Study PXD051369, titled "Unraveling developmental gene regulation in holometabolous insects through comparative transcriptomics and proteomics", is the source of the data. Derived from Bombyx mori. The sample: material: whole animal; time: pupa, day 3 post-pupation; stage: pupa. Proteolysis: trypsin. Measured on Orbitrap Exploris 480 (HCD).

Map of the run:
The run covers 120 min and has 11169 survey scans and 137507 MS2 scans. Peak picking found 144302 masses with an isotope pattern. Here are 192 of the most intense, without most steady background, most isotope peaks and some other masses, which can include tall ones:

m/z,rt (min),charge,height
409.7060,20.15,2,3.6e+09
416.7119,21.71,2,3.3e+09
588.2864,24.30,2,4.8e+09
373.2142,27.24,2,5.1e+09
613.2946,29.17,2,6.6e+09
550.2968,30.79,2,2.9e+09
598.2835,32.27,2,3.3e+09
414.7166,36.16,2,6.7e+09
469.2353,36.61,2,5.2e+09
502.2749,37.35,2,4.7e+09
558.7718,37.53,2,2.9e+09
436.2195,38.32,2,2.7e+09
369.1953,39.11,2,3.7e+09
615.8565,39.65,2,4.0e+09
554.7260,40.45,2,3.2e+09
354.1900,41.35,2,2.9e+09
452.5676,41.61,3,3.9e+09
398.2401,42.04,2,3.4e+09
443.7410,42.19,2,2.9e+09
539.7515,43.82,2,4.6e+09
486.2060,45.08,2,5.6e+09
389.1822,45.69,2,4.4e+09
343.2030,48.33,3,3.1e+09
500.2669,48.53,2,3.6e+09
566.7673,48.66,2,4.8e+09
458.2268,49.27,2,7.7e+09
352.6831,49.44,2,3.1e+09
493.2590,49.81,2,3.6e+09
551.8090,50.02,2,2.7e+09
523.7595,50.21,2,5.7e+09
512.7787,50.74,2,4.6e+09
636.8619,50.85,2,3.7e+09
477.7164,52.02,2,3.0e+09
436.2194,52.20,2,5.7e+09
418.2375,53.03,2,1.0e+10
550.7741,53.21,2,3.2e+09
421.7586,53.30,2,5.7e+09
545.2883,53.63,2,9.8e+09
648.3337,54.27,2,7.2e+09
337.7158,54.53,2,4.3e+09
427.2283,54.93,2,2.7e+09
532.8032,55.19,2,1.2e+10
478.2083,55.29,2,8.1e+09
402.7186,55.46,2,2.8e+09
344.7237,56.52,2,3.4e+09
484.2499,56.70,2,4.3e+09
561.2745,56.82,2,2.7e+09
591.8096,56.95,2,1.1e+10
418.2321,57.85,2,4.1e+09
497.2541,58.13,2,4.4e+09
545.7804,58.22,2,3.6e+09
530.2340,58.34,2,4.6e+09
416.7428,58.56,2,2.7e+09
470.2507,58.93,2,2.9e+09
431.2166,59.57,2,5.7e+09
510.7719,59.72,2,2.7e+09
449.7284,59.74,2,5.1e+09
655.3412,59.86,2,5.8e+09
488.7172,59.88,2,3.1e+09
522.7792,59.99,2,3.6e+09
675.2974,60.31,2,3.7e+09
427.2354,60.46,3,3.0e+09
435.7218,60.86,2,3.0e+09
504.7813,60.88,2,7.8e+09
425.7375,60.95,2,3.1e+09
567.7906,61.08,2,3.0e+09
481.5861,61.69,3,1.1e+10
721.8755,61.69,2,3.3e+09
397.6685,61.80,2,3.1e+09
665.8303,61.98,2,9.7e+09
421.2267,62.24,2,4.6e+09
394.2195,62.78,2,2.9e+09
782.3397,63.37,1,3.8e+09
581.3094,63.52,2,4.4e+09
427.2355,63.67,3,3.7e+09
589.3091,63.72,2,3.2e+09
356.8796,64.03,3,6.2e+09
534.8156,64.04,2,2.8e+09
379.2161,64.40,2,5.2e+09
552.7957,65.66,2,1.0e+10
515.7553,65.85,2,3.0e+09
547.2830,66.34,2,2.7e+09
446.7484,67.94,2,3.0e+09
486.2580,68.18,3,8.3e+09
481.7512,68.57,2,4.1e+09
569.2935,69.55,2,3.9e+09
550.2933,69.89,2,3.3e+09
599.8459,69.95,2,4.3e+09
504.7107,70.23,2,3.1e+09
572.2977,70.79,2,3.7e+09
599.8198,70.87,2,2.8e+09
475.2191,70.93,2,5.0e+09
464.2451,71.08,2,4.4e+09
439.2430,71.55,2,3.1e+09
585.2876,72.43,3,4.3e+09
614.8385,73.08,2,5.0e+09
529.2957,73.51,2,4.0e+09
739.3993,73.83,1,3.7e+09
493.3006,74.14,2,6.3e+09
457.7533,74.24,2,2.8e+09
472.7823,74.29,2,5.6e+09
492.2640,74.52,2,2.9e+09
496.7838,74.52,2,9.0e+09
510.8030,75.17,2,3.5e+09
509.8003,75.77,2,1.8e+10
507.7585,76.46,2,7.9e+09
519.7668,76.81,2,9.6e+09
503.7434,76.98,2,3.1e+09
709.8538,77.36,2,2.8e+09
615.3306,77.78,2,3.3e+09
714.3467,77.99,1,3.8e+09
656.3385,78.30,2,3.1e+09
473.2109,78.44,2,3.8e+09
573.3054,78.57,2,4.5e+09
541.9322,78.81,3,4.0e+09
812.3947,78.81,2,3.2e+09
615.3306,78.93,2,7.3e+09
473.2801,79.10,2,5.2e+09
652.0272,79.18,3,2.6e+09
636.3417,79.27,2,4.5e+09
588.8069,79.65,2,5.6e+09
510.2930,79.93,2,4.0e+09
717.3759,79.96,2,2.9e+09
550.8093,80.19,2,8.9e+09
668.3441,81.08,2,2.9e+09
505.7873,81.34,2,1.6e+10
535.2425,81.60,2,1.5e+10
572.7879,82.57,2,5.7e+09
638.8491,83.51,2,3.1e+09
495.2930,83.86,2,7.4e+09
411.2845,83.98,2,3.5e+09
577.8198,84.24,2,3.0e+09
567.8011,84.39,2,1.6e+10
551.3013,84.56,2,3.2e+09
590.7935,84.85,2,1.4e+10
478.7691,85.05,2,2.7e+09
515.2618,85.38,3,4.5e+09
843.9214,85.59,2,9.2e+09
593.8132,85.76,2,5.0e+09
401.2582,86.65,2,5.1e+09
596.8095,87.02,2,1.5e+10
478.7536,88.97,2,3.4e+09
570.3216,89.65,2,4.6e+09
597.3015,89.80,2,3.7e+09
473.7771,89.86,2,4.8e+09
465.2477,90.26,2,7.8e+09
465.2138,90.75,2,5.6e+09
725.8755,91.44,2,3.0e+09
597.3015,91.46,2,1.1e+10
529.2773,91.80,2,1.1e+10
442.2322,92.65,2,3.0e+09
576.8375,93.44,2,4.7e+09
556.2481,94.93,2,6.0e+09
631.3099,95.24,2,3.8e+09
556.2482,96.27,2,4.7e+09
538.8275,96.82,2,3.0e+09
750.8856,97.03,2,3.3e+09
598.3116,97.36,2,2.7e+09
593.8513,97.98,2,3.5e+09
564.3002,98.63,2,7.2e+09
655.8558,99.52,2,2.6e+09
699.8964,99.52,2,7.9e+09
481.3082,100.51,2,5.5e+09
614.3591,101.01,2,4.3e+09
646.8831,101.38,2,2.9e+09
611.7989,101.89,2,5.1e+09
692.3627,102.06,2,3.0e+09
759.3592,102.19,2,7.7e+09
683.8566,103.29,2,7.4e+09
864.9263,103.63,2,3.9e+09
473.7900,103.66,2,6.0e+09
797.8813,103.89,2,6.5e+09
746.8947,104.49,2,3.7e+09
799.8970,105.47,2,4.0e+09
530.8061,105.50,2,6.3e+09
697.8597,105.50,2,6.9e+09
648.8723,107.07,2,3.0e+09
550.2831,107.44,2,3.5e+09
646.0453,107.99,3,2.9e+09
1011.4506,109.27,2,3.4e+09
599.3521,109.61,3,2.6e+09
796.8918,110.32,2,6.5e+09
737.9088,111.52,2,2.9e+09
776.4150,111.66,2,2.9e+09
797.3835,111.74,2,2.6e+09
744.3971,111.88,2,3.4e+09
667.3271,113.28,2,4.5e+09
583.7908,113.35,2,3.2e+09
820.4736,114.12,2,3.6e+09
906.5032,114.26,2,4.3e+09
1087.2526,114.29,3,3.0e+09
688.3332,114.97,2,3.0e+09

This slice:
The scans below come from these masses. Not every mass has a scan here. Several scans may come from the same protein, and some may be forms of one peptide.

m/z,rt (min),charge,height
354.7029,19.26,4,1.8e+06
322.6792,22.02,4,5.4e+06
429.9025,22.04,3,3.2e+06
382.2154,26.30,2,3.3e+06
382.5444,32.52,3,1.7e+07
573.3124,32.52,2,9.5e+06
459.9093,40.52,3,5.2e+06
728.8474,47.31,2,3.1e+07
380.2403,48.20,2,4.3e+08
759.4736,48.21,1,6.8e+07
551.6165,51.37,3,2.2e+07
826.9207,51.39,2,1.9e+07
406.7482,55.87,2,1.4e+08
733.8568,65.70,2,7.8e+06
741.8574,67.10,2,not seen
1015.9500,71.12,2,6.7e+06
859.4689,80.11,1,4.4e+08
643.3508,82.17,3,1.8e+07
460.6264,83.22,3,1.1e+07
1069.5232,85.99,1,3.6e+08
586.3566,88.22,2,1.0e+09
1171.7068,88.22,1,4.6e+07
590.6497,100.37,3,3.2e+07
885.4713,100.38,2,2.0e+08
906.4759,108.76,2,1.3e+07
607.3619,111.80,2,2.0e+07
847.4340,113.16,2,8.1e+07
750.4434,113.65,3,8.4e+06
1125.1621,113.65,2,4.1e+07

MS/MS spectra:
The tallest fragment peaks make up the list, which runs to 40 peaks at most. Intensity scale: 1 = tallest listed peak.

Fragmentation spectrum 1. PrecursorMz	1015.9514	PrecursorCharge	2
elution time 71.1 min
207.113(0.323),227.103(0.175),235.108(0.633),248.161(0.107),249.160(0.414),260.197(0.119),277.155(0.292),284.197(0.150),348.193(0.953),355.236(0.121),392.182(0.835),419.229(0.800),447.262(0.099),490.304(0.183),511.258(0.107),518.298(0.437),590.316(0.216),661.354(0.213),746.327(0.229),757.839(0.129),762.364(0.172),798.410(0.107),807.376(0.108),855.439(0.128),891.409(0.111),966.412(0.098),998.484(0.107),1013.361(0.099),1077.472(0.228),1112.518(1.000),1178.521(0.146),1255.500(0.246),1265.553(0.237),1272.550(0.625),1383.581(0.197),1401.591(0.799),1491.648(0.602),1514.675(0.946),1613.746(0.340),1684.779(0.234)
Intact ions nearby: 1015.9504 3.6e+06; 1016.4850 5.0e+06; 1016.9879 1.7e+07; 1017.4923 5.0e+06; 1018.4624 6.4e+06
Possible peptides:
#1 IYDFPESTGEEGDGADVTK picked at isotope +1 (99%)
Labelled peaks: y(2) at 248.161; a(2) at 249.160; b(2) at 277.155; b(3) at 392.182; y(6) at 590.316; y(15) 2+ at 746.327; y(8) at 762.364; y(9) at 891.409; y(11) at 1077.472; y(12) at 1178.521; y(13) at 1265.553; y(15) at 1491.648

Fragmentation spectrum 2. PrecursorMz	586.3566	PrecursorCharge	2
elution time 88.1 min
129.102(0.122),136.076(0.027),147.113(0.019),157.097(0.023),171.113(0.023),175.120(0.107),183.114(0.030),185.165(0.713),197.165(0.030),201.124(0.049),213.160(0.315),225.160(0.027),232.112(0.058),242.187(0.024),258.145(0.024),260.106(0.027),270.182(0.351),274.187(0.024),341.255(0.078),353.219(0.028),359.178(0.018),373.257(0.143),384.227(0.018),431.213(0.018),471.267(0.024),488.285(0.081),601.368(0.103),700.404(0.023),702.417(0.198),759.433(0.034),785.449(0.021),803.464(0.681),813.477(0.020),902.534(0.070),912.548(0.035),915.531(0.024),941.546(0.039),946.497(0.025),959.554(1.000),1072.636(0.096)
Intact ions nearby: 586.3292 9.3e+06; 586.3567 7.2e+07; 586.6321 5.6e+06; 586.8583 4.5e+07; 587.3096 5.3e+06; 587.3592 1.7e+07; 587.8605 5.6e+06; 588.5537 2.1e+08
Possible peptides:
#1 VLGVTTLDVVR (99%)
Labelled peaks: internal-GV-CO at 129.102; internal-GV at 157.097; internal-LG at 171.113; y(1) at 175.120; internal-VT-H2O at 183.114; a(2) at 185.165; internal-VT at 201.124; b(2) at 213.160; a(3) at 242.187; internal-GVT at 258.145; b(3) at 270.182; y(2) at 274.187; y(3) at 373.257; internal-TTLD at 431.213; y(4) at 488.285; y(5) at 601.368; y(6) at 702.417; y(7)-H2O at 785.449; y(7) at 803.464; y(8) at 902.534; y(9)-H2O at 941.546; y(9) at 959.554; y(10) at 1072.636

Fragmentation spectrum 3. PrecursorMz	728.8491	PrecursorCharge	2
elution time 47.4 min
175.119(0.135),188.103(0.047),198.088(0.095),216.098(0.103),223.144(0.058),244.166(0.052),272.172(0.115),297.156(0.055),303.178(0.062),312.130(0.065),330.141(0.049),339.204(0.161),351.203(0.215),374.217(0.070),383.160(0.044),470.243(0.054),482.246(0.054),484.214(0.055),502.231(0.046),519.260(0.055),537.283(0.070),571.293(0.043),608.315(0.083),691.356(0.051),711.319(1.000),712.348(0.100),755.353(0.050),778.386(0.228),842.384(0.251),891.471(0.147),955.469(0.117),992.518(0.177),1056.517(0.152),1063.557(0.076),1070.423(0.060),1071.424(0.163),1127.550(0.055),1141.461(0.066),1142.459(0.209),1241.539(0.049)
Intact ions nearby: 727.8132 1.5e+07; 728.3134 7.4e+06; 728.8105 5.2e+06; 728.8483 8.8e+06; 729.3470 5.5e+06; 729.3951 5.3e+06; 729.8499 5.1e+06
Possible peptides:
#1 AGGGSATLSM(ox)AYAGAR (99%)
Labelled peaks: y(1) at 175.119; internal-GSA-H2O at 198.088; internal-GSA at 216.098; y(3) at 303.178; b(5)-H2O at 312.130; b(5) at 330.141; y(4) at 374.217; b(7)-H2O at 484.214; b(7) at 502.231; y(5) at 537.283; y(6) at 608.315; y(7)-CH4SO at 691.356; y(7) at 755.353; y(8)-CH4SO at 778.386; y(8) at 842.384; y(9)-CH4SO at 891.471; y(9) at 955.469; y(10)-CH4SO at 992.518; y(10) at 1056.517; y(11)-CH4SO at 1063.557; y(11) at 1127.550

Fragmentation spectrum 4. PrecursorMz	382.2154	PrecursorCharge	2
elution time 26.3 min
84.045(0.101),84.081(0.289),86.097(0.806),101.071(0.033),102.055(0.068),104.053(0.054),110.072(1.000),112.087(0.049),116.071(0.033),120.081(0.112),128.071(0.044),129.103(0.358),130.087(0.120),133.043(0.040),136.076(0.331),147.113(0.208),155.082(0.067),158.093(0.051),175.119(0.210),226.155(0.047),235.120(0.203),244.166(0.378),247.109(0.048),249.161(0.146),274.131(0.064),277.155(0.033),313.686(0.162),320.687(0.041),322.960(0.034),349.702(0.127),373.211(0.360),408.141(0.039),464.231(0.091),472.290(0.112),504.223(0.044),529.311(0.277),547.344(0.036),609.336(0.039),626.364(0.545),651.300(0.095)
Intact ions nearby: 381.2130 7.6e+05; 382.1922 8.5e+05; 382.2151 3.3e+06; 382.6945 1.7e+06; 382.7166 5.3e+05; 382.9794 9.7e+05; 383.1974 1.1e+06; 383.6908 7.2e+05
Possible peptides:
#1 HPGPSLR (95%)
Labelled peaks: imm. L/I at 86.097; imm. H at 110.072; imm. R-NH3 at 112.087; internal-PG at 155.082; y(1)-NH3 at 158.093; y(1) at 175.119; b(2) at 235.120; b(3)-H2O at 274.131; y(6) 2+ at 313.686; precursor-H2O 2+ at 373.211; y(4) at 472.290; y(5) at 529.311; y(6)-NH3 at 609.336; y(6) at 626.364

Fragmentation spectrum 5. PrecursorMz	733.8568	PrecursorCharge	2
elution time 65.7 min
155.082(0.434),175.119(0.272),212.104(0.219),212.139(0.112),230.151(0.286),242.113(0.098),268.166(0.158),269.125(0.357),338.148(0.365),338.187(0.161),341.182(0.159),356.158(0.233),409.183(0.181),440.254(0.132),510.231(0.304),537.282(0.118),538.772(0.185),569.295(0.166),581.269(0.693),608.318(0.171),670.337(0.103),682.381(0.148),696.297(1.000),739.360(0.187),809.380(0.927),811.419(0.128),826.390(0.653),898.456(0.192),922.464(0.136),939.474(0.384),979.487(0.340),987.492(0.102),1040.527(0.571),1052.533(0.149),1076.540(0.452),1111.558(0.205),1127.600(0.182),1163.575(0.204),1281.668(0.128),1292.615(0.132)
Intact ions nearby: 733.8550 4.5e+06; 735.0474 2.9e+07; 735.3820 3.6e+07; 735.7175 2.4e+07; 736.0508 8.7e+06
Compared with scan 3, this peptide measures about 10.02 Da heavier. Recurring here: that scan's y(1), y(5) and y(6).
Possible peptides:
#1 (+26)-AGGGSATLSMAYAGAR (90%)
Labelled peaks: b(2) at 155.082; y(1) at 175.119; b(3) at 212.104; b(4) at 269.125; b(5)-H2O at 338.148; b(5) at 356.158; b(6)-H2O at 409.183; b(7)-H2O at 510.231; y(5) at 537.282; y(6) at 608.318; y(7) at 739.360; y(8) at 826.390; y(9) at 939.474; y(10) at 1040.527; y(11) at 1111.558

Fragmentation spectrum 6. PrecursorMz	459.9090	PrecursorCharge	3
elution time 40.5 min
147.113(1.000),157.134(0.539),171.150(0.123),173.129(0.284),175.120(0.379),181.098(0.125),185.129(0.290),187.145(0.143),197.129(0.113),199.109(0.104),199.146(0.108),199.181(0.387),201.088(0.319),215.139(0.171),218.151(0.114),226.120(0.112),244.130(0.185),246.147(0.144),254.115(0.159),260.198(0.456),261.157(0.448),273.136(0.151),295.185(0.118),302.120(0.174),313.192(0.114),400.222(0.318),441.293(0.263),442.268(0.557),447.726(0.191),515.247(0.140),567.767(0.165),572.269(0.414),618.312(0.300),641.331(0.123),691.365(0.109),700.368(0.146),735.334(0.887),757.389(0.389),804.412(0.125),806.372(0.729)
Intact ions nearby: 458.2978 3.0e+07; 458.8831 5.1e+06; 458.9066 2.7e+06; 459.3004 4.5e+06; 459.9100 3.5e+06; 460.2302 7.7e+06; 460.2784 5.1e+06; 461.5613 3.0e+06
Possible peptides:
#1 LLQEHGPEEVAR (90%)
Labelled peaks: y(1) at 175.120; a(2) at 199.181; y(8) 2+ at 447.726; y(10)-NH3 2+ at 567.767; y(6) at 700.368; y(7) at 757.389

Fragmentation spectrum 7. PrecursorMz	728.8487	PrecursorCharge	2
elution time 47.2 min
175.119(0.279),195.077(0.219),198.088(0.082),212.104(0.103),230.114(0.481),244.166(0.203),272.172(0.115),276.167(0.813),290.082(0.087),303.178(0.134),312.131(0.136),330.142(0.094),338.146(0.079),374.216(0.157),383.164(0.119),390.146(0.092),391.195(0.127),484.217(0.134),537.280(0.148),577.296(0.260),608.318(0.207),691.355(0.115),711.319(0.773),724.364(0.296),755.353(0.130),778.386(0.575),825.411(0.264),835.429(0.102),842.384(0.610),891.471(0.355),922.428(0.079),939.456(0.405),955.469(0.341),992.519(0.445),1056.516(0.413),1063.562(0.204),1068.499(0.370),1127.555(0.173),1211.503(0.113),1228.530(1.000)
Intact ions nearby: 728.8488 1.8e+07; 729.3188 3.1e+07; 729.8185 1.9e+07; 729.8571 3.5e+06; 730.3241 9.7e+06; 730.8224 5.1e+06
The same precursor as scan 3 and at about the same time. The peaks in common include that scan's y(4), y(5), y(6), y(7), y(8), y(9), y(10) and y(11).
Possible peptides:
#1 AGGGSATLSM(ox)AYAGAR (99%)
Labelled peaks: y(1) at 175.119; y(3) at 303.178; b(5)-H2O at 312.131; b(5) at 330.142; y(4) at 374.216; b(6)-H2O at 383.164; b(7)-H2O at 484.217; y(5) at 537.280; y(6) at 608.318; y(7)-CH4SO at 691.355; y(7) at 755.353; y(8)-CH4SO at 778.386; y(8) at 842.384; y(9)-CH4SO at 891.471; y(9) at 955.469; y(10)-CH4SO at 992.519; y(10) at 1056.516; y(11)-CH4SO at 1063.562; y(11) at 1127.555
Likely co-fragmented peptide: TQC(cam)ENTFSVDTR, 2+, precursor 729.32. Ions: b(2) at 230.114; y(2) at 276.167; b(3) at 390.146; y(3) at 391.195; y(5) at 577.296; y(6) at 724.364; y(7) at 825.411; y(8) at 939.456; y(9) at 1068.499; y(10) at 1228.530

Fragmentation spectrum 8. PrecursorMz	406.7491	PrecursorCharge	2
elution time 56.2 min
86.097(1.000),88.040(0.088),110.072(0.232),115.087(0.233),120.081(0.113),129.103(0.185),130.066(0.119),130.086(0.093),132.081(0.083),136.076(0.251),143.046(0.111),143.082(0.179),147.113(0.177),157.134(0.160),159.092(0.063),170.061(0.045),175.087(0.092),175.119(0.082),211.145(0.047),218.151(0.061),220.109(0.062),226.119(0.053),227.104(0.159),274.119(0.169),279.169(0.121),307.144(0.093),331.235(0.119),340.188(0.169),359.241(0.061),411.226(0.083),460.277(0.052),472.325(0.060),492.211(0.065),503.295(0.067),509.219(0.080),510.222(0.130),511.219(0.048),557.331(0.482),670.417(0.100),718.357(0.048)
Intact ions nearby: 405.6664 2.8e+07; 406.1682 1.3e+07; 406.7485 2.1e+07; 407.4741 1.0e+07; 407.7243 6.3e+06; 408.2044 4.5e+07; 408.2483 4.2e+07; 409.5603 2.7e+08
Possible peptides:
#1 AALPELAK (99%)
Labelled peaks: imm. L/I at 86.097; a(2) at 115.087; y(1)-H2O at 129.103; y(1)-NH3 at 130.086; b(2) at 143.082; y(1) at 147.113; internal-LP at 211.145; y(2) at 218.151; internal-PE at 227.104; y(5) 2+ at 279.169; y(3) at 331.235; internal-LPE at 340.188; internal-ALPE at 411.226; y(4) at 460.277; y(5) at 557.331; y(6) at 670.417

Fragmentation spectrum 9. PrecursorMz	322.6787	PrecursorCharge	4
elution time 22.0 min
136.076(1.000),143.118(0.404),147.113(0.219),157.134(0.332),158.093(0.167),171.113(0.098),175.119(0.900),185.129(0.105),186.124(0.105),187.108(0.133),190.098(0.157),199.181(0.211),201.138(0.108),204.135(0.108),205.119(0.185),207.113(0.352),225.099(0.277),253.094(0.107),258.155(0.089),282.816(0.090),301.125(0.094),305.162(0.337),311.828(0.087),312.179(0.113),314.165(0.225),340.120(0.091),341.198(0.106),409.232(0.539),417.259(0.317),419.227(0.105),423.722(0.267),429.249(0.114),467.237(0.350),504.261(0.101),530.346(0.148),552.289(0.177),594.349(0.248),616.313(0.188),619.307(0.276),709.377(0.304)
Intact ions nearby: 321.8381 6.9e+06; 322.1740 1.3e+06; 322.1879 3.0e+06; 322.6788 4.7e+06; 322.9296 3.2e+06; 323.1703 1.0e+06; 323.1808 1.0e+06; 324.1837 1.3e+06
Possible peptides:
#1 LAGLSHDGKPHR (99%)
Labelled peaks: internal-GL-CO at 143.118; a(2) at 157.134; y(1)-NH3 at 158.093; internal-GL at 171.113; y(1) at 175.119; b(2) at 185.129; internal-GK at 186.124; y(3) 2+ at 205.119; internal-SH at 225.099; internal-HD at 253.094; y(7) 3+ at 282.816; y(8) 3+ at 311.828; y(2) at 312.179; y(3) at 409.232; y(7) 2+ at 423.722; y(8) 2+ at 467.237; y(10) 2+ at 552.289; y(5) at 594.349; y(6) at 709.377

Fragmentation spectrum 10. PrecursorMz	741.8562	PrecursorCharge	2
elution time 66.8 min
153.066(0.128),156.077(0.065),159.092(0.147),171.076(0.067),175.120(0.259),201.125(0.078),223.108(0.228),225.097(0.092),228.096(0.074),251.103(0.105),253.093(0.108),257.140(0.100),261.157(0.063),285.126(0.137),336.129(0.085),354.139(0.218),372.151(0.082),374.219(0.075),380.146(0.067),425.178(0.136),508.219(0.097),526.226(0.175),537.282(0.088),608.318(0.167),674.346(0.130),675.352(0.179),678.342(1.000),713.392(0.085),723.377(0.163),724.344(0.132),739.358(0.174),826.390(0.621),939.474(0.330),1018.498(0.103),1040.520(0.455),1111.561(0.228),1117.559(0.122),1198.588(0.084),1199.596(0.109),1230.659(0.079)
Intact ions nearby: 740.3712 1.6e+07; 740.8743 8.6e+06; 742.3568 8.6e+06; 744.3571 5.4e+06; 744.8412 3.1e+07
Compared with scan 5, the neutral mass is about 16.00 Da heavier. The peaks in common include that scan's y(1), y(5), y(6), y(7), y(8), y(9), y(10) and y(11). Shifted by that mass: scan 5's b(2) to 171.076, b(3) to 228.096, b(5) to 372.151.
Possible peptides:
#1 (ac)-AGGGSATLSMAYAGAR (85%)
Labelled peaks: b(2)-H2O at 153.066; b(2) at 171.076; y(1) at 175.120; internal-LS at 201.125; b(3) at 228.096; b(5)-H2O at 354.139; b(5) at 372.151; y(4) at 374.219; b(6)-H2O at 425.178; b(7)-H2O at 526.226; y(5) at 537.282; y(6) at 608.318; y(7) at 739.358; y(8) at 826.390; y(9) at 939.474; y(10) at 1040.520; y(11) at 1111.561; y(12) at 1198.588; y(12) M+1 at 1199.596

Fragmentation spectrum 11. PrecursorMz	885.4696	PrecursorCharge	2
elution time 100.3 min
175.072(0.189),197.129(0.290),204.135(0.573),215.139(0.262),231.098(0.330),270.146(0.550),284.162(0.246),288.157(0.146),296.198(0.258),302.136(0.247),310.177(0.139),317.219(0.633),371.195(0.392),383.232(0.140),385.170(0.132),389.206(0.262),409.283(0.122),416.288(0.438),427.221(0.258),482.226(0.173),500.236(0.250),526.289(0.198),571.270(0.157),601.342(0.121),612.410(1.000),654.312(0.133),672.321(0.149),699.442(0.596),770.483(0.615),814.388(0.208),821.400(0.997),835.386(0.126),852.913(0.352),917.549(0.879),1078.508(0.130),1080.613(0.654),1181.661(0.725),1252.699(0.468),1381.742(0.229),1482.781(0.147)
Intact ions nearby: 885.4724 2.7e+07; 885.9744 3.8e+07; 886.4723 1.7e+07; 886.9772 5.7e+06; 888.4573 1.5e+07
Possible peptides:
#1 SSLTEATYFASPVVLGK (99%)
Labelled peaks: b(2) at 175.072; internal-PV at 197.129; y(2) at 204.135; internal-LT at 215.139; internal-TE at 231.098; b(3)-H2O at 270.146; internal-SPV at 284.162; b(3) at 288.157; internal-PVV at 296.198; internal-TEA at 302.136; y(3) at 317.219; b(4)-H2O at 371.195; internal-SPVV at 383.232; b(4) at 389.206; internal-PVVL at 409.283; y(4) at 416.288; b(5)-H2O at 500.236; b(6)-H2O at 571.270; y(6) at 612.410; b(7)-H2O at 672.321; y(7) at 699.442; y(8) at 770.483; b(8)-H2O at 835.386; y(9) at 917.549; y(10) at 1080.613; y(11) at 1181.661; y(12) at 1252.699; y(13) at 1381.742; y(14) at 1482.781

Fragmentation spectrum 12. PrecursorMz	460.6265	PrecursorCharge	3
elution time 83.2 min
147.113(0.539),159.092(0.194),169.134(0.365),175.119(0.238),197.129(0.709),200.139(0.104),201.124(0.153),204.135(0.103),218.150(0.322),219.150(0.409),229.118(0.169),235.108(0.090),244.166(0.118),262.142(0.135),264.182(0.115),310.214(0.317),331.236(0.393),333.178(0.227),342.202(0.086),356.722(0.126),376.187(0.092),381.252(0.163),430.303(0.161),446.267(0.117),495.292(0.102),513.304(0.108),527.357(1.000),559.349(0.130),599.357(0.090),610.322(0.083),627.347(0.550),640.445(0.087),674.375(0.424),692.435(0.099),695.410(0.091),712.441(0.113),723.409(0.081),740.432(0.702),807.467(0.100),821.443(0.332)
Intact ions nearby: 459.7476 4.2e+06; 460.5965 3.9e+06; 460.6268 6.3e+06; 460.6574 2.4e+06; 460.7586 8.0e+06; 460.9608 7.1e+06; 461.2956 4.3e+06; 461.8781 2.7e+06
Possible peptides:
#1 LGDKVNIIPVIAK (99%)
Labelled peaks: y(1) at 147.113; internal-PV-CO at 169.134; internal-PV at 197.129; y(2)-H2O at 200.139; y(2)-NH3 at 201.124; y(2) at 218.150; y(5) 2+ at 264.182; internal-IPV at 310.214; y(3) at 331.236; internal-PVIA at 381.252; y(4) at 430.303; b(5)-H2O at 495.292; b(5) at 513.304; y(5) at 527.357; b(6)-NH3 at 610.322; b(6) at 627.347; y(6) at 640.445; a(7) at 712.441; b(7)-NH3 at 723.409; b(7) at 740.432
Likely co-fragmented peptide: VFDLLADK, 2+, precursor 460.76. Ions: y(2) at 262.142; y(3) at 333.178; y(5) at 559.349; y(6) at 674.375; y(7) at 821.443

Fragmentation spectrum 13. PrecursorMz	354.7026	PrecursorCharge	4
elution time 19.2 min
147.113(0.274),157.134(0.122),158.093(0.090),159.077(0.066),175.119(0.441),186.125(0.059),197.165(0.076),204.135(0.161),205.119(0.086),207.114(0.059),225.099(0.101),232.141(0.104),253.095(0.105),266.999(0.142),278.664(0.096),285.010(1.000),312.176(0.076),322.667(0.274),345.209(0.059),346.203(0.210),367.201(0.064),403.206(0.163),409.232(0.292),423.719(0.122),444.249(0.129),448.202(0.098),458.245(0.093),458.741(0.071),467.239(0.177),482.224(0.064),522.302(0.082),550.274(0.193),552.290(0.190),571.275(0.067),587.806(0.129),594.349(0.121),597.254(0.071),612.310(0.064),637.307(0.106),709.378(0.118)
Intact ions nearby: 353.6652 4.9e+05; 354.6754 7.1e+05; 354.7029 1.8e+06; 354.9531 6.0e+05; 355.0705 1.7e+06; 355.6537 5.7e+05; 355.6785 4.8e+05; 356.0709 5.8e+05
Relative to scan 9, this peptide measures about 128.10 Da heavier. Shared peaks include scan 9's y(2), y(3), y(3) 2+, y(5), y(6), y(7) 2+, y(8) 2+ and y(10) 2+.
Possible peptides:
#1 KLAGLSHDGKPHR (99%)
Labelled peaks: y(1)-NH3 at 158.093; y(1) at 175.119; y(3) 2+ at 205.119; y(2) at 312.176; b(7)-H2O 2+ at 345.209; b(8)-NH3 2+ at 403.206; y(3) at 409.232; y(7) 2+ at 423.719; y(8) 2+ at 467.239; y(10) 2+ at 552.290; y(11) 2+ at 587.806; y(5) at 594.349; y(6) at 709.378

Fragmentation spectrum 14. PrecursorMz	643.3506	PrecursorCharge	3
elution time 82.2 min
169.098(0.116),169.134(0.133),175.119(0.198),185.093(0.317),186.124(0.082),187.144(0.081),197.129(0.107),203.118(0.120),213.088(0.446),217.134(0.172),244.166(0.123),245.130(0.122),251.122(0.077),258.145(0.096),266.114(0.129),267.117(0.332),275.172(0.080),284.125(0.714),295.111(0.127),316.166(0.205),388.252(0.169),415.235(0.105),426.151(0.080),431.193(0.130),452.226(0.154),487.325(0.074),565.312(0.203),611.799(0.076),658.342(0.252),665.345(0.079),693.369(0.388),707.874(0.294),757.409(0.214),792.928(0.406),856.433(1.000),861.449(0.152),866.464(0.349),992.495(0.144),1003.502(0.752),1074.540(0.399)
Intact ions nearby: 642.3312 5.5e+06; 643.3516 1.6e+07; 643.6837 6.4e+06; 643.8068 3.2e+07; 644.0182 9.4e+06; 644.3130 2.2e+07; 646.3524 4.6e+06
Possible peptides:
#1 VPFAVVGANTVIEQDGRR (90%)
Labelled peaks: a(2) at 169.134; y(1) at 175.119; b(2) at 197.129; y(5) 2+ at 316.166; b(4) at 415.235; y(12) 2+ at 658.342; y(13) 2+ at 707.874; y(14) 2+ at 757.409; y(15) 2+ at 792.928; y(7)-NH3 at 856.433; y(16) 2+ at 866.464
Likely co-fragmented peptide: DPAFYQLYNR, 2+, precursor 643.81. Ions: b(2) at 213.088; b(3) at 284.125; b(4) at 431.193; y(3) at 452.226; y(4) at 565.312; y(5) at 693.369; y(7) at 1003.502; y(8) at 1074.540

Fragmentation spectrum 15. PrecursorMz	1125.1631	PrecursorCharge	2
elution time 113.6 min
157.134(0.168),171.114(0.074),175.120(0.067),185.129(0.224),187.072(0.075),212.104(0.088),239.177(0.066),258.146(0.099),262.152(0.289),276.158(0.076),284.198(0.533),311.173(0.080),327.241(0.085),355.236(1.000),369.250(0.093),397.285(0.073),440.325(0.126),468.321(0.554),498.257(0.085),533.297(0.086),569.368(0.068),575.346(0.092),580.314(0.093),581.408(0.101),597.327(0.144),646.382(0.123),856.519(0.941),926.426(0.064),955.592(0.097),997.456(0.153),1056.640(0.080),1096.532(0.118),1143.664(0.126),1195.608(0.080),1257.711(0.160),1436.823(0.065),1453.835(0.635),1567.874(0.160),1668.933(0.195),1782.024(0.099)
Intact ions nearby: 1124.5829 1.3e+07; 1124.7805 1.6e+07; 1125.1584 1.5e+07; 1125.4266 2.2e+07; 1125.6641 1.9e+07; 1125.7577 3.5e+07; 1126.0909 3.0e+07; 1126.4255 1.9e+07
Possible peptides:
#1 AIVAIITNPVNSTVPIASEVLK (99%)
Labelled peaks: a(2) at 157.134; internal-VA at 171.114; b(2) at 185.129; internal-NP at 212.104; b(3) at 284.198; internal-NPV at 311.173; a(4) at 327.241; b(4) at 355.236; internal-IVAI at 397.285; a(5) at 440.325; b(5) at 468.321; internal-PIASE at 498.257; y(5) at 575.346; b(6) at 581.408; internal-PIASEV at 597.327; y(6) at 646.382; y(8) at 856.519; y(9) at 955.592; y(10) at 1056.640; y(11) at 1143.664; y(12) at 1257.711; y(14)-NH3 at 1436.823; y(14) at 1453.835; y(15) at 1567.874; y(16) at 1668.933; y(17) at 1782.024

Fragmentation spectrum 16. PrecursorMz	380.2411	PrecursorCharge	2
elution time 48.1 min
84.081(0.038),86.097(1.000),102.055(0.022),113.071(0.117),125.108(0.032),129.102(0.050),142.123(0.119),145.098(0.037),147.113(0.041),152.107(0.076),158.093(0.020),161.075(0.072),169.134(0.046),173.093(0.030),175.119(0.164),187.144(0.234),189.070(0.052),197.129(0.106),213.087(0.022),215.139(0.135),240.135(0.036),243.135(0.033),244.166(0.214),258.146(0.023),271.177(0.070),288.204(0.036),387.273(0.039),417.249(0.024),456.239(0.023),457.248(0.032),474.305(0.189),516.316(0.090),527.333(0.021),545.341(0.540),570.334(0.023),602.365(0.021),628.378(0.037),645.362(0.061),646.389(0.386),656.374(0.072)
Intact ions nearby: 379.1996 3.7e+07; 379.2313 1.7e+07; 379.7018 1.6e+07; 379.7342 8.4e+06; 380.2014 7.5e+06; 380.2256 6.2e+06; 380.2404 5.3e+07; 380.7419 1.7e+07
Possible peptides:
#1 LTASVLR (90%)
#2 LTASVIR (5%)
Labelled peaks (first sequence): imm. L/I at 86.097; internal-TA-CO at 145.098; y(1)-NH3 at 158.093; internal-TA at 173.093; y(1) at 175.119; a(2) at 187.144; b(2)-H2O at 197.129; b(2) at 215.139; internal-ASV-H2O at 240.135; internal-ASV at 258.146; y(2)-NH3 at 271.177; y(2) at 288.204; y(3) at 387.273; y(4) at 474.305; y(5)-H2O at 527.333; y(5) at 545.341; y(6)-H2O at 628.378; y(6) at 646.389

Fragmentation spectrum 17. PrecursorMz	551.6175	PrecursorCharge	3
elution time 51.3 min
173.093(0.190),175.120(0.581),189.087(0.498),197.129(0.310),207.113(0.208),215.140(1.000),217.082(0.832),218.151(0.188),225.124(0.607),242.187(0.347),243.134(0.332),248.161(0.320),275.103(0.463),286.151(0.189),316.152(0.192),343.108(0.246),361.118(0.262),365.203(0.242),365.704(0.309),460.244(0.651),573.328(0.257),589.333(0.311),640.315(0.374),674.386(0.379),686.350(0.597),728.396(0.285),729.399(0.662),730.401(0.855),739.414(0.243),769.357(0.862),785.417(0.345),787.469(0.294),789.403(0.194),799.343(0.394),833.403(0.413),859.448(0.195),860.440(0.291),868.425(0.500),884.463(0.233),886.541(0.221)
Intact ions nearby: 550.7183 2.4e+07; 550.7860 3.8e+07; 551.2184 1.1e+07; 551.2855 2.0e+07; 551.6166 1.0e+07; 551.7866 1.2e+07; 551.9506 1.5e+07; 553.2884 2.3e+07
Possible peptides:
#1 GLKGESNVVEC(cam)AYVK (90%)
Labelled peaks: y(5) at 640.315; b(7) at 686.350; y(6) at 769.357; b(8) at 785.417; y(14)-H2O 2+ at 789.403; y(7) at 868.425
Likely co-fragmented peptide: SEVITNVVNK, 2+, precursor 551.81. Ions: b(2) at 217.082; b(3) at 316.152; y(6) at 674.386; y(7) at 787.469; y(8) at 886.541

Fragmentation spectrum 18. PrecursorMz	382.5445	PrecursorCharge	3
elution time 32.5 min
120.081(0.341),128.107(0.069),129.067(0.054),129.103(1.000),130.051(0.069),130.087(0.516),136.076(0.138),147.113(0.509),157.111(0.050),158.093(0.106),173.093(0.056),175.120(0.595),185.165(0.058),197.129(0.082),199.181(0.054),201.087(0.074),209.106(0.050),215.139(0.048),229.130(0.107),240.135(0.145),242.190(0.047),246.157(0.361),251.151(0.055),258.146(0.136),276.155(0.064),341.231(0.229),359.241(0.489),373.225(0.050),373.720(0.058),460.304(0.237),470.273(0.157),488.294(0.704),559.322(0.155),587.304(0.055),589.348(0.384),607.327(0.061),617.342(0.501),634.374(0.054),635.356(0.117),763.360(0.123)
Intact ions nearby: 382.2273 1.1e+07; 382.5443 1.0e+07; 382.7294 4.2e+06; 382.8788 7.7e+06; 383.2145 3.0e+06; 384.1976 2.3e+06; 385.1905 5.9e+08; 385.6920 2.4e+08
Possible peptides:
#1 LKESEAELAR (99%)
Labelled peaks: y(1)-H2O at 157.111; y(1)-NH3 at 158.093; y(1) at 175.120; y(2)-NH3 at 229.130; b(2) at 242.190; y(2) at 246.157; y(3)-H2O at 341.231; y(3) at 359.241; y(4)-H2O at 470.273; y(5) at 559.322; b(5) at 587.304

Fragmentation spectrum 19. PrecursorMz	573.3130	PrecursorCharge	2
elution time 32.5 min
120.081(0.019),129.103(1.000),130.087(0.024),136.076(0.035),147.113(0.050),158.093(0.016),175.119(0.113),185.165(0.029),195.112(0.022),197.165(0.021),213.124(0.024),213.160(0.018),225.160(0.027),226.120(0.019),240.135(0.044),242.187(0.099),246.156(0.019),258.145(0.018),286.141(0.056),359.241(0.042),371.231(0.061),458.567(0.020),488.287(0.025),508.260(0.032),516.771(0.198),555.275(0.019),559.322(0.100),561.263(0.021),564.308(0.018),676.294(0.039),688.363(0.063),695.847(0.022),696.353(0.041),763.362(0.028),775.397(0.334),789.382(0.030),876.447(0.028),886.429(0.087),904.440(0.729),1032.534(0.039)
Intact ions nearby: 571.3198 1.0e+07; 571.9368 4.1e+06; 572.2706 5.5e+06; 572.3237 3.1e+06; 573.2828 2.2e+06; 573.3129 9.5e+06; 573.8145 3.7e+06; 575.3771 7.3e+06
The same neutral mass as scan 18, at another charge and at about the same time. Shared peaks include that scan's b(2), y(1), y(2), y(3) and y(5).
Possible peptides:
#1 LKESEAELAR (99%)
Labelled peaks: y(1)-NH3 at 158.093; y(1) at 175.119; b(2)-NH3 at 225.160; internal-KE-H2O at 240.135; b(2) at 242.187; y(2) at 246.156; internal-KE at 258.145; y(3) at 359.241; b(3) at 371.231; y(4) at 488.287; y(9)-NH3 2+ at 508.260; y(9) 2+ at 516.771; y(5) at 559.322; precursor-H2O 2+ at 564.308; y(6) at 688.363; y(7) at 775.397; y(8)-H2O at 886.429; y(8) at 904.440; y(9) at 1032.534

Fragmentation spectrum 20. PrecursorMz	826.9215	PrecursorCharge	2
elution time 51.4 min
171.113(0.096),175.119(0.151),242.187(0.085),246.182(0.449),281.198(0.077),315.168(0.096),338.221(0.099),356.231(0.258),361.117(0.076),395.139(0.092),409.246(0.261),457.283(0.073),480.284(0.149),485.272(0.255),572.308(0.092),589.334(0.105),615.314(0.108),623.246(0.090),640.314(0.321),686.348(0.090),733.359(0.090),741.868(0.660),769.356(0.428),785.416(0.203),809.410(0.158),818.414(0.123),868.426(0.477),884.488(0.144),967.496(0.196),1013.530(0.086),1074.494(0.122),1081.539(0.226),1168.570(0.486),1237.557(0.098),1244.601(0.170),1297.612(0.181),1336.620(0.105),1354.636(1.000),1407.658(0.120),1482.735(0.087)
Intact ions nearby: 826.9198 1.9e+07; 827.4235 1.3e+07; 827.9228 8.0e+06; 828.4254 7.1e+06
The same neutral mass as scan 17, at another charge and at about the same time. Recurring here: scan 17's b(7), b(8), y(5), y(6) and y(7).
Possible peptides:
#1 GLKGESNVVEC(cam)AYVK (99%)
Labelled peaks: b(2) at 171.113; internal-LK at 242.187; y(2) at 246.182; b(3)-H2O at 281.198; internal-KGE at 315.168; b(4)-H2O at 338.221; b(4) at 356.231; internal-EC(cam)A at 361.117; internal-C(cam)AY at 395.139; y(3) at 409.246; y(4) at 480.284; b(5) at 485.272; b(6) at 572.308; y(5) at 640.314; b(7) at 686.348; y(13)-NH3 2+ at 733.359; y(13) 2+ at 741.868; y(6) at 769.356; b(8) at 785.416; precursor-NH3 2+ at 818.414; y(7) at 868.426; b(9) at 884.488; y(8) at 967.496; b(10) at 1013.530; y(9) at 1081.539; y(10) at 1168.570; b(12) at 1244.601; y(11) at 1297.612; y(12)-H2O at 1336.620; y(12) at 1354.636; b(13) at 1407.658; y(13) at 1482.735

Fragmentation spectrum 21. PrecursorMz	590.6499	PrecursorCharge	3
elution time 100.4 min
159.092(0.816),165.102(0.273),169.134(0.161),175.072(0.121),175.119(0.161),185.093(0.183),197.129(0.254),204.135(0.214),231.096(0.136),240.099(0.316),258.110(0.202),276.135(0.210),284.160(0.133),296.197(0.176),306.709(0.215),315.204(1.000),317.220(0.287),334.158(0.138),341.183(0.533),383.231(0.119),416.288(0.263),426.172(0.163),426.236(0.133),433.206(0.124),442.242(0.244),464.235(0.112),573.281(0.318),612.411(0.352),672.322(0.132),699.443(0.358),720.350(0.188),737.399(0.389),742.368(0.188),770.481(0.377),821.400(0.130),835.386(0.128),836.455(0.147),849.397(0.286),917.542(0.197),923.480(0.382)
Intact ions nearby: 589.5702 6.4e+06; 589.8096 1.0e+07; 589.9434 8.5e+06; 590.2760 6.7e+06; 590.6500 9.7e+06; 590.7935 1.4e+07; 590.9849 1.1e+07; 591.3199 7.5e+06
The same neutral mass as scan 11, at another charge and at about the same time. Shared peaks include scan 11's b(2), y(2), y(3), y(4), y(6), y(7), y(8) and y(9).
Possible peptides:
#1 SSLTEATYFASPVVLGK (99%)
Labelled peaks: b(2) at 175.072; y(2) at 204.135; internal-SPV at 284.160; internal-PVV at 296.197; y(6) 2+ at 306.709; y(3) at 317.220; internal-SPVV at 383.231; y(4) at 416.288; y(6) at 612.411; b(7)-H2O at 672.322; y(7) at 699.443; y(8) at 770.481; b(8)-H2O at 835.386; y(9) at 917.542

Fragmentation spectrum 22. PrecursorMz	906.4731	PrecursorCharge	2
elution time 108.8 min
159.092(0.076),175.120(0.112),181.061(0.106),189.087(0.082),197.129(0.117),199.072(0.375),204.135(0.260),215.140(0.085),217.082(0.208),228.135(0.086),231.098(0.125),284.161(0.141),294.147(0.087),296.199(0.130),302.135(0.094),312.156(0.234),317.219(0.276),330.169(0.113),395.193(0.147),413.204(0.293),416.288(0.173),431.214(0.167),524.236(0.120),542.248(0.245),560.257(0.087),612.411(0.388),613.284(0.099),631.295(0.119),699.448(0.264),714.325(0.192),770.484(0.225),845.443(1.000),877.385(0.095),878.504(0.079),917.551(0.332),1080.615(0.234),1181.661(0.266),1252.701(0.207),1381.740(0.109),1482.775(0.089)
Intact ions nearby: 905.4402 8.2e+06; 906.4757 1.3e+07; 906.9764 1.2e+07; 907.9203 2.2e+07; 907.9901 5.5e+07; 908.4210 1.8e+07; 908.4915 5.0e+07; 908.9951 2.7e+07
Compared with scan 21, this peptide measures about 42.00 Da heavier. The peaks in common include scan 21's y(2), y(3), y(4), y(6), y(7), y(8) and y(9). Shifted by that mass: scan 21's b(2) to 217.082.
Possible peptides:
#1 (ac)-SSLTEATYFASPVVLGK (85%)
Labelled peaks: a(2) at 189.087; internal-PV at 197.129; b(2)-H2O at 199.072; y(2) at 204.135; internal-LT at 215.140; b(2) at 217.082; internal-TE at 231.098; internal-SPV at 284.161; internal-PVV at 296.199; internal-TEA at 302.135; b(3)-H2O at 312.156; y(3) at 317.219; b(3) at 330.169; b(4)-H2O at 413.204; y(4) at 416.288; b(4) at 431.214; b(5)-H2O at 542.248; b(5) at 560.257; y(6) at 612.411; b(6)-H2O at 613.284; b(6) at 631.295; y(7) at 699.448; y(8) at 770.484; y(9) at 917.551; y(10) at 1080.615; y(11) at 1181.661; y(12) at 1252.701; y(13) at 1381.740; y(14) at 1482.775

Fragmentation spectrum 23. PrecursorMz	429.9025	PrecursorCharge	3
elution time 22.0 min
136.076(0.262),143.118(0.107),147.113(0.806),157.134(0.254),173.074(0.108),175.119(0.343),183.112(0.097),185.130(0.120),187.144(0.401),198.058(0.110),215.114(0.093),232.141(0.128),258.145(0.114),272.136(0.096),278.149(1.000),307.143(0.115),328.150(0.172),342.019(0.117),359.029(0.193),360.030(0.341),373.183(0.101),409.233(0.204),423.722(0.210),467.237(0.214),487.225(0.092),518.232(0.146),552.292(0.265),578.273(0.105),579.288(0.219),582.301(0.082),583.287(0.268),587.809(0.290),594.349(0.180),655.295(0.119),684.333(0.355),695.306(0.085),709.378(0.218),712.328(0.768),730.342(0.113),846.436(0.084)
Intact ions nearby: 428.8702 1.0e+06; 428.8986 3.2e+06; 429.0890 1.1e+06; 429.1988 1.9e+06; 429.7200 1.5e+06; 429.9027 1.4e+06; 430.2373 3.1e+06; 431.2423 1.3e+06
Same neutral mass as scan 9, at another charge and at about the same time. Recurring here: that scan's b(2), y(1), y(3), y(5), y(6), y(7) 2+, y(8) 2+ and y(10) 2+.
Possible peptides:
#1 LAGLSHDGKPHR (99%)
Labelled peaks: a(2) at 157.134; y(1) at 175.119; b(2) at 185.130; internal-GLS at 258.145; y(3) at 409.233; y(7) 2+ at 423.722; y(8) 2+ at 467.237; y(10) 2+ at 552.292; y(11) 2+ at 587.809; y(5) at 594.349; y(6) at 709.378; y(7) at 846.436

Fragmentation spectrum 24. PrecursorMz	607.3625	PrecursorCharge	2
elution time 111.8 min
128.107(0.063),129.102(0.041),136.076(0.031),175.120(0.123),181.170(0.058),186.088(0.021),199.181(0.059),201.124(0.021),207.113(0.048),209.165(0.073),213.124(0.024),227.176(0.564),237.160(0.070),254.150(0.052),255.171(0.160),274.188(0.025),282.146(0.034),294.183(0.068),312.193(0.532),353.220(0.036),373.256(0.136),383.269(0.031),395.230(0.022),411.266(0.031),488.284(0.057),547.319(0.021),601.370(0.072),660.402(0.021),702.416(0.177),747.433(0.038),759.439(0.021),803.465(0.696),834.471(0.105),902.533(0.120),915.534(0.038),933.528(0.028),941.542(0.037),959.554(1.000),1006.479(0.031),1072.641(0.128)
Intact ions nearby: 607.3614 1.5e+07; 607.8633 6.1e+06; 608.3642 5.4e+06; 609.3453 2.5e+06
Against scan 2, this peptide measures about 42.01 Da heavier. The peaks in common include scan 2's y(3), y(4), y(5), y(6), y(7), y(8), y(9) and y(10). Shifted by that mass: scan 2's b(2) to 255.171, b(3) to 312.193.
Possible peptides:
#1 (ac)-VLGVTTLDVVR (75%)
Labelled peaks: y(1) at 175.120; internal-VT at 201.124; a(2) at 227.176; b(2)-H2O at 237.160; b(2) at 255.171; y(2) at 274.188; b(3)-H2O at 294.183; b(3) at 312.193; y(3) at 373.256; a(4) at 383.269; b(4) at 411.266; y(4) at 488.284; y(5) at 601.370; y(6) at 702.416; y(7) at 803.465; y(8) at 902.533; y(9)-H2O at 941.542; y(9) at 959.554; y(10) at 1072.641

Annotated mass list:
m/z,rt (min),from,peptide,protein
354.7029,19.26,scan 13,KLAGLSHDGKPHR,Septin-type G domain-containing protein (A0A8R2QXI3)
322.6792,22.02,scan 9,LAGLSHDGKPHR,Septin-type G domain-containing protein (A0A8R2QXI3)
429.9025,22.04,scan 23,LAGLSHDGKPHR,Septin-type G domain-containing protein (A0A8R2QXI3)
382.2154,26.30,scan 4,HPGPSLR,Septin-type G domain-containing protein (A0A8R2QXI3)
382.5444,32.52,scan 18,LKESEAELAR,Septin-type G domain-containing protein (A0A8R2QXI3)
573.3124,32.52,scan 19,LKESEAELAR,Septin-type G domain-containing protein (A0A8R2QXI3)
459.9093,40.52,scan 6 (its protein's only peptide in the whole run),LLQEHGPEEVAR,von Willebrand factor A domain-containing protein 8 (A0A8R2LWI2) (rests on one peptide)
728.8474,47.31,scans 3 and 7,AGGGSATLSM(ox)AYAGAR,Malate dehydrogenase (A0A8R2AS55)
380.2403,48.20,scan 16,LTASVLR,Malate dehydrogenase (A0A8R2AS55)
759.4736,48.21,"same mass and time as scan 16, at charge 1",LTASVLR,Malate dehydrogenase (A0A8R2AS55)
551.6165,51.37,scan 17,GLKGESNVVEC(cam)AYVK,Malate dehydrogenase (A0A8R2AS55)
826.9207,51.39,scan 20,GLKGESNVVEC(cam)AYVK,Malate dehydrogenase (A0A8R2AS55)
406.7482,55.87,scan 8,AALPELAK,Malate dehydrogenase (A0A8R2AS55)
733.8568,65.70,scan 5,(+26)-AGGGSATLSMAYAGAR,Malate dehydrogenase (A0A8R2AS55)
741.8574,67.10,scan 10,(ac)-AGGGSATLSMAYAGAR,Malate dehydrogenase (A0A8R2AS55)
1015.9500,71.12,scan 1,IYDFPESTGEEGDGADVTK picked at isotope +1,Septin-type G domain-containing protein (A0A8R2QXI3)
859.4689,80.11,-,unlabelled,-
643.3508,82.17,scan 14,VPFAVVGANTVIEQDGRR,Septin-type G domain-containing protein (A0A8R2QXI3)
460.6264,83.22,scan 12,LGDKVNIIPVIAK,Septin-type G domain-containing protein (A0A8R2QXI3)
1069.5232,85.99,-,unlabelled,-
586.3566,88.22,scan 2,VLGVTTLDVVR,Malate dehydrogenase (A0A8R2AS55)
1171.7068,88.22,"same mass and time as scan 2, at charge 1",VLGVTTLDVVR,Malate dehydrogenase (A0A8R2AS55)
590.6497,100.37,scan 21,SSLTEATYFASPVVLGK,Malate dehydrogenase (A0A8R2AS55)
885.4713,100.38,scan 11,SSLTEATYFASPVVLGK,Malate dehydrogenase (A0A8R2AS55)
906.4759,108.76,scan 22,(ac)-SSLTEATYFASPVVLGK,Malate dehydrogenase (A0A8R2AS55)
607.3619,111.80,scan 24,(ac)-VLGVTTLDVVR (uncertain),"Malate dehydrogenase (A0A8R2AS55), if the peptide is right"
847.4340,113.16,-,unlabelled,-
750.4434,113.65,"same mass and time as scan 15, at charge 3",AIVAIITNPVNSTVPIASEVLK,Malate dehydrogenase (A0A8R2AS55)
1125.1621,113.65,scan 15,AIVAIITNPVNSTVPIASEVLK,Malate dehydrogenase (A0A8R2AS55)

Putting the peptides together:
- Scans 1, 4, 9, 12, 13, 14, 18, 19 and 23: 7 peptides of Septin-type G domain-containing protein (A0A8R2QXI3). These scans cover residues 325-331, 429-441, 468-486, 492-509, 561-573 and 631-640 of its 718 residues.
- Scans 2, 3, 5, 7, 8, 10, 11, 15, 16, 17, 20, 21 and 22: 7 peptides of Malate dehydrogenase (A0A8R2AS55). These scans cover residues 139-160, 170-180, 247-301 and 323-330 of its 341 residues. Scan 24 may belong here too.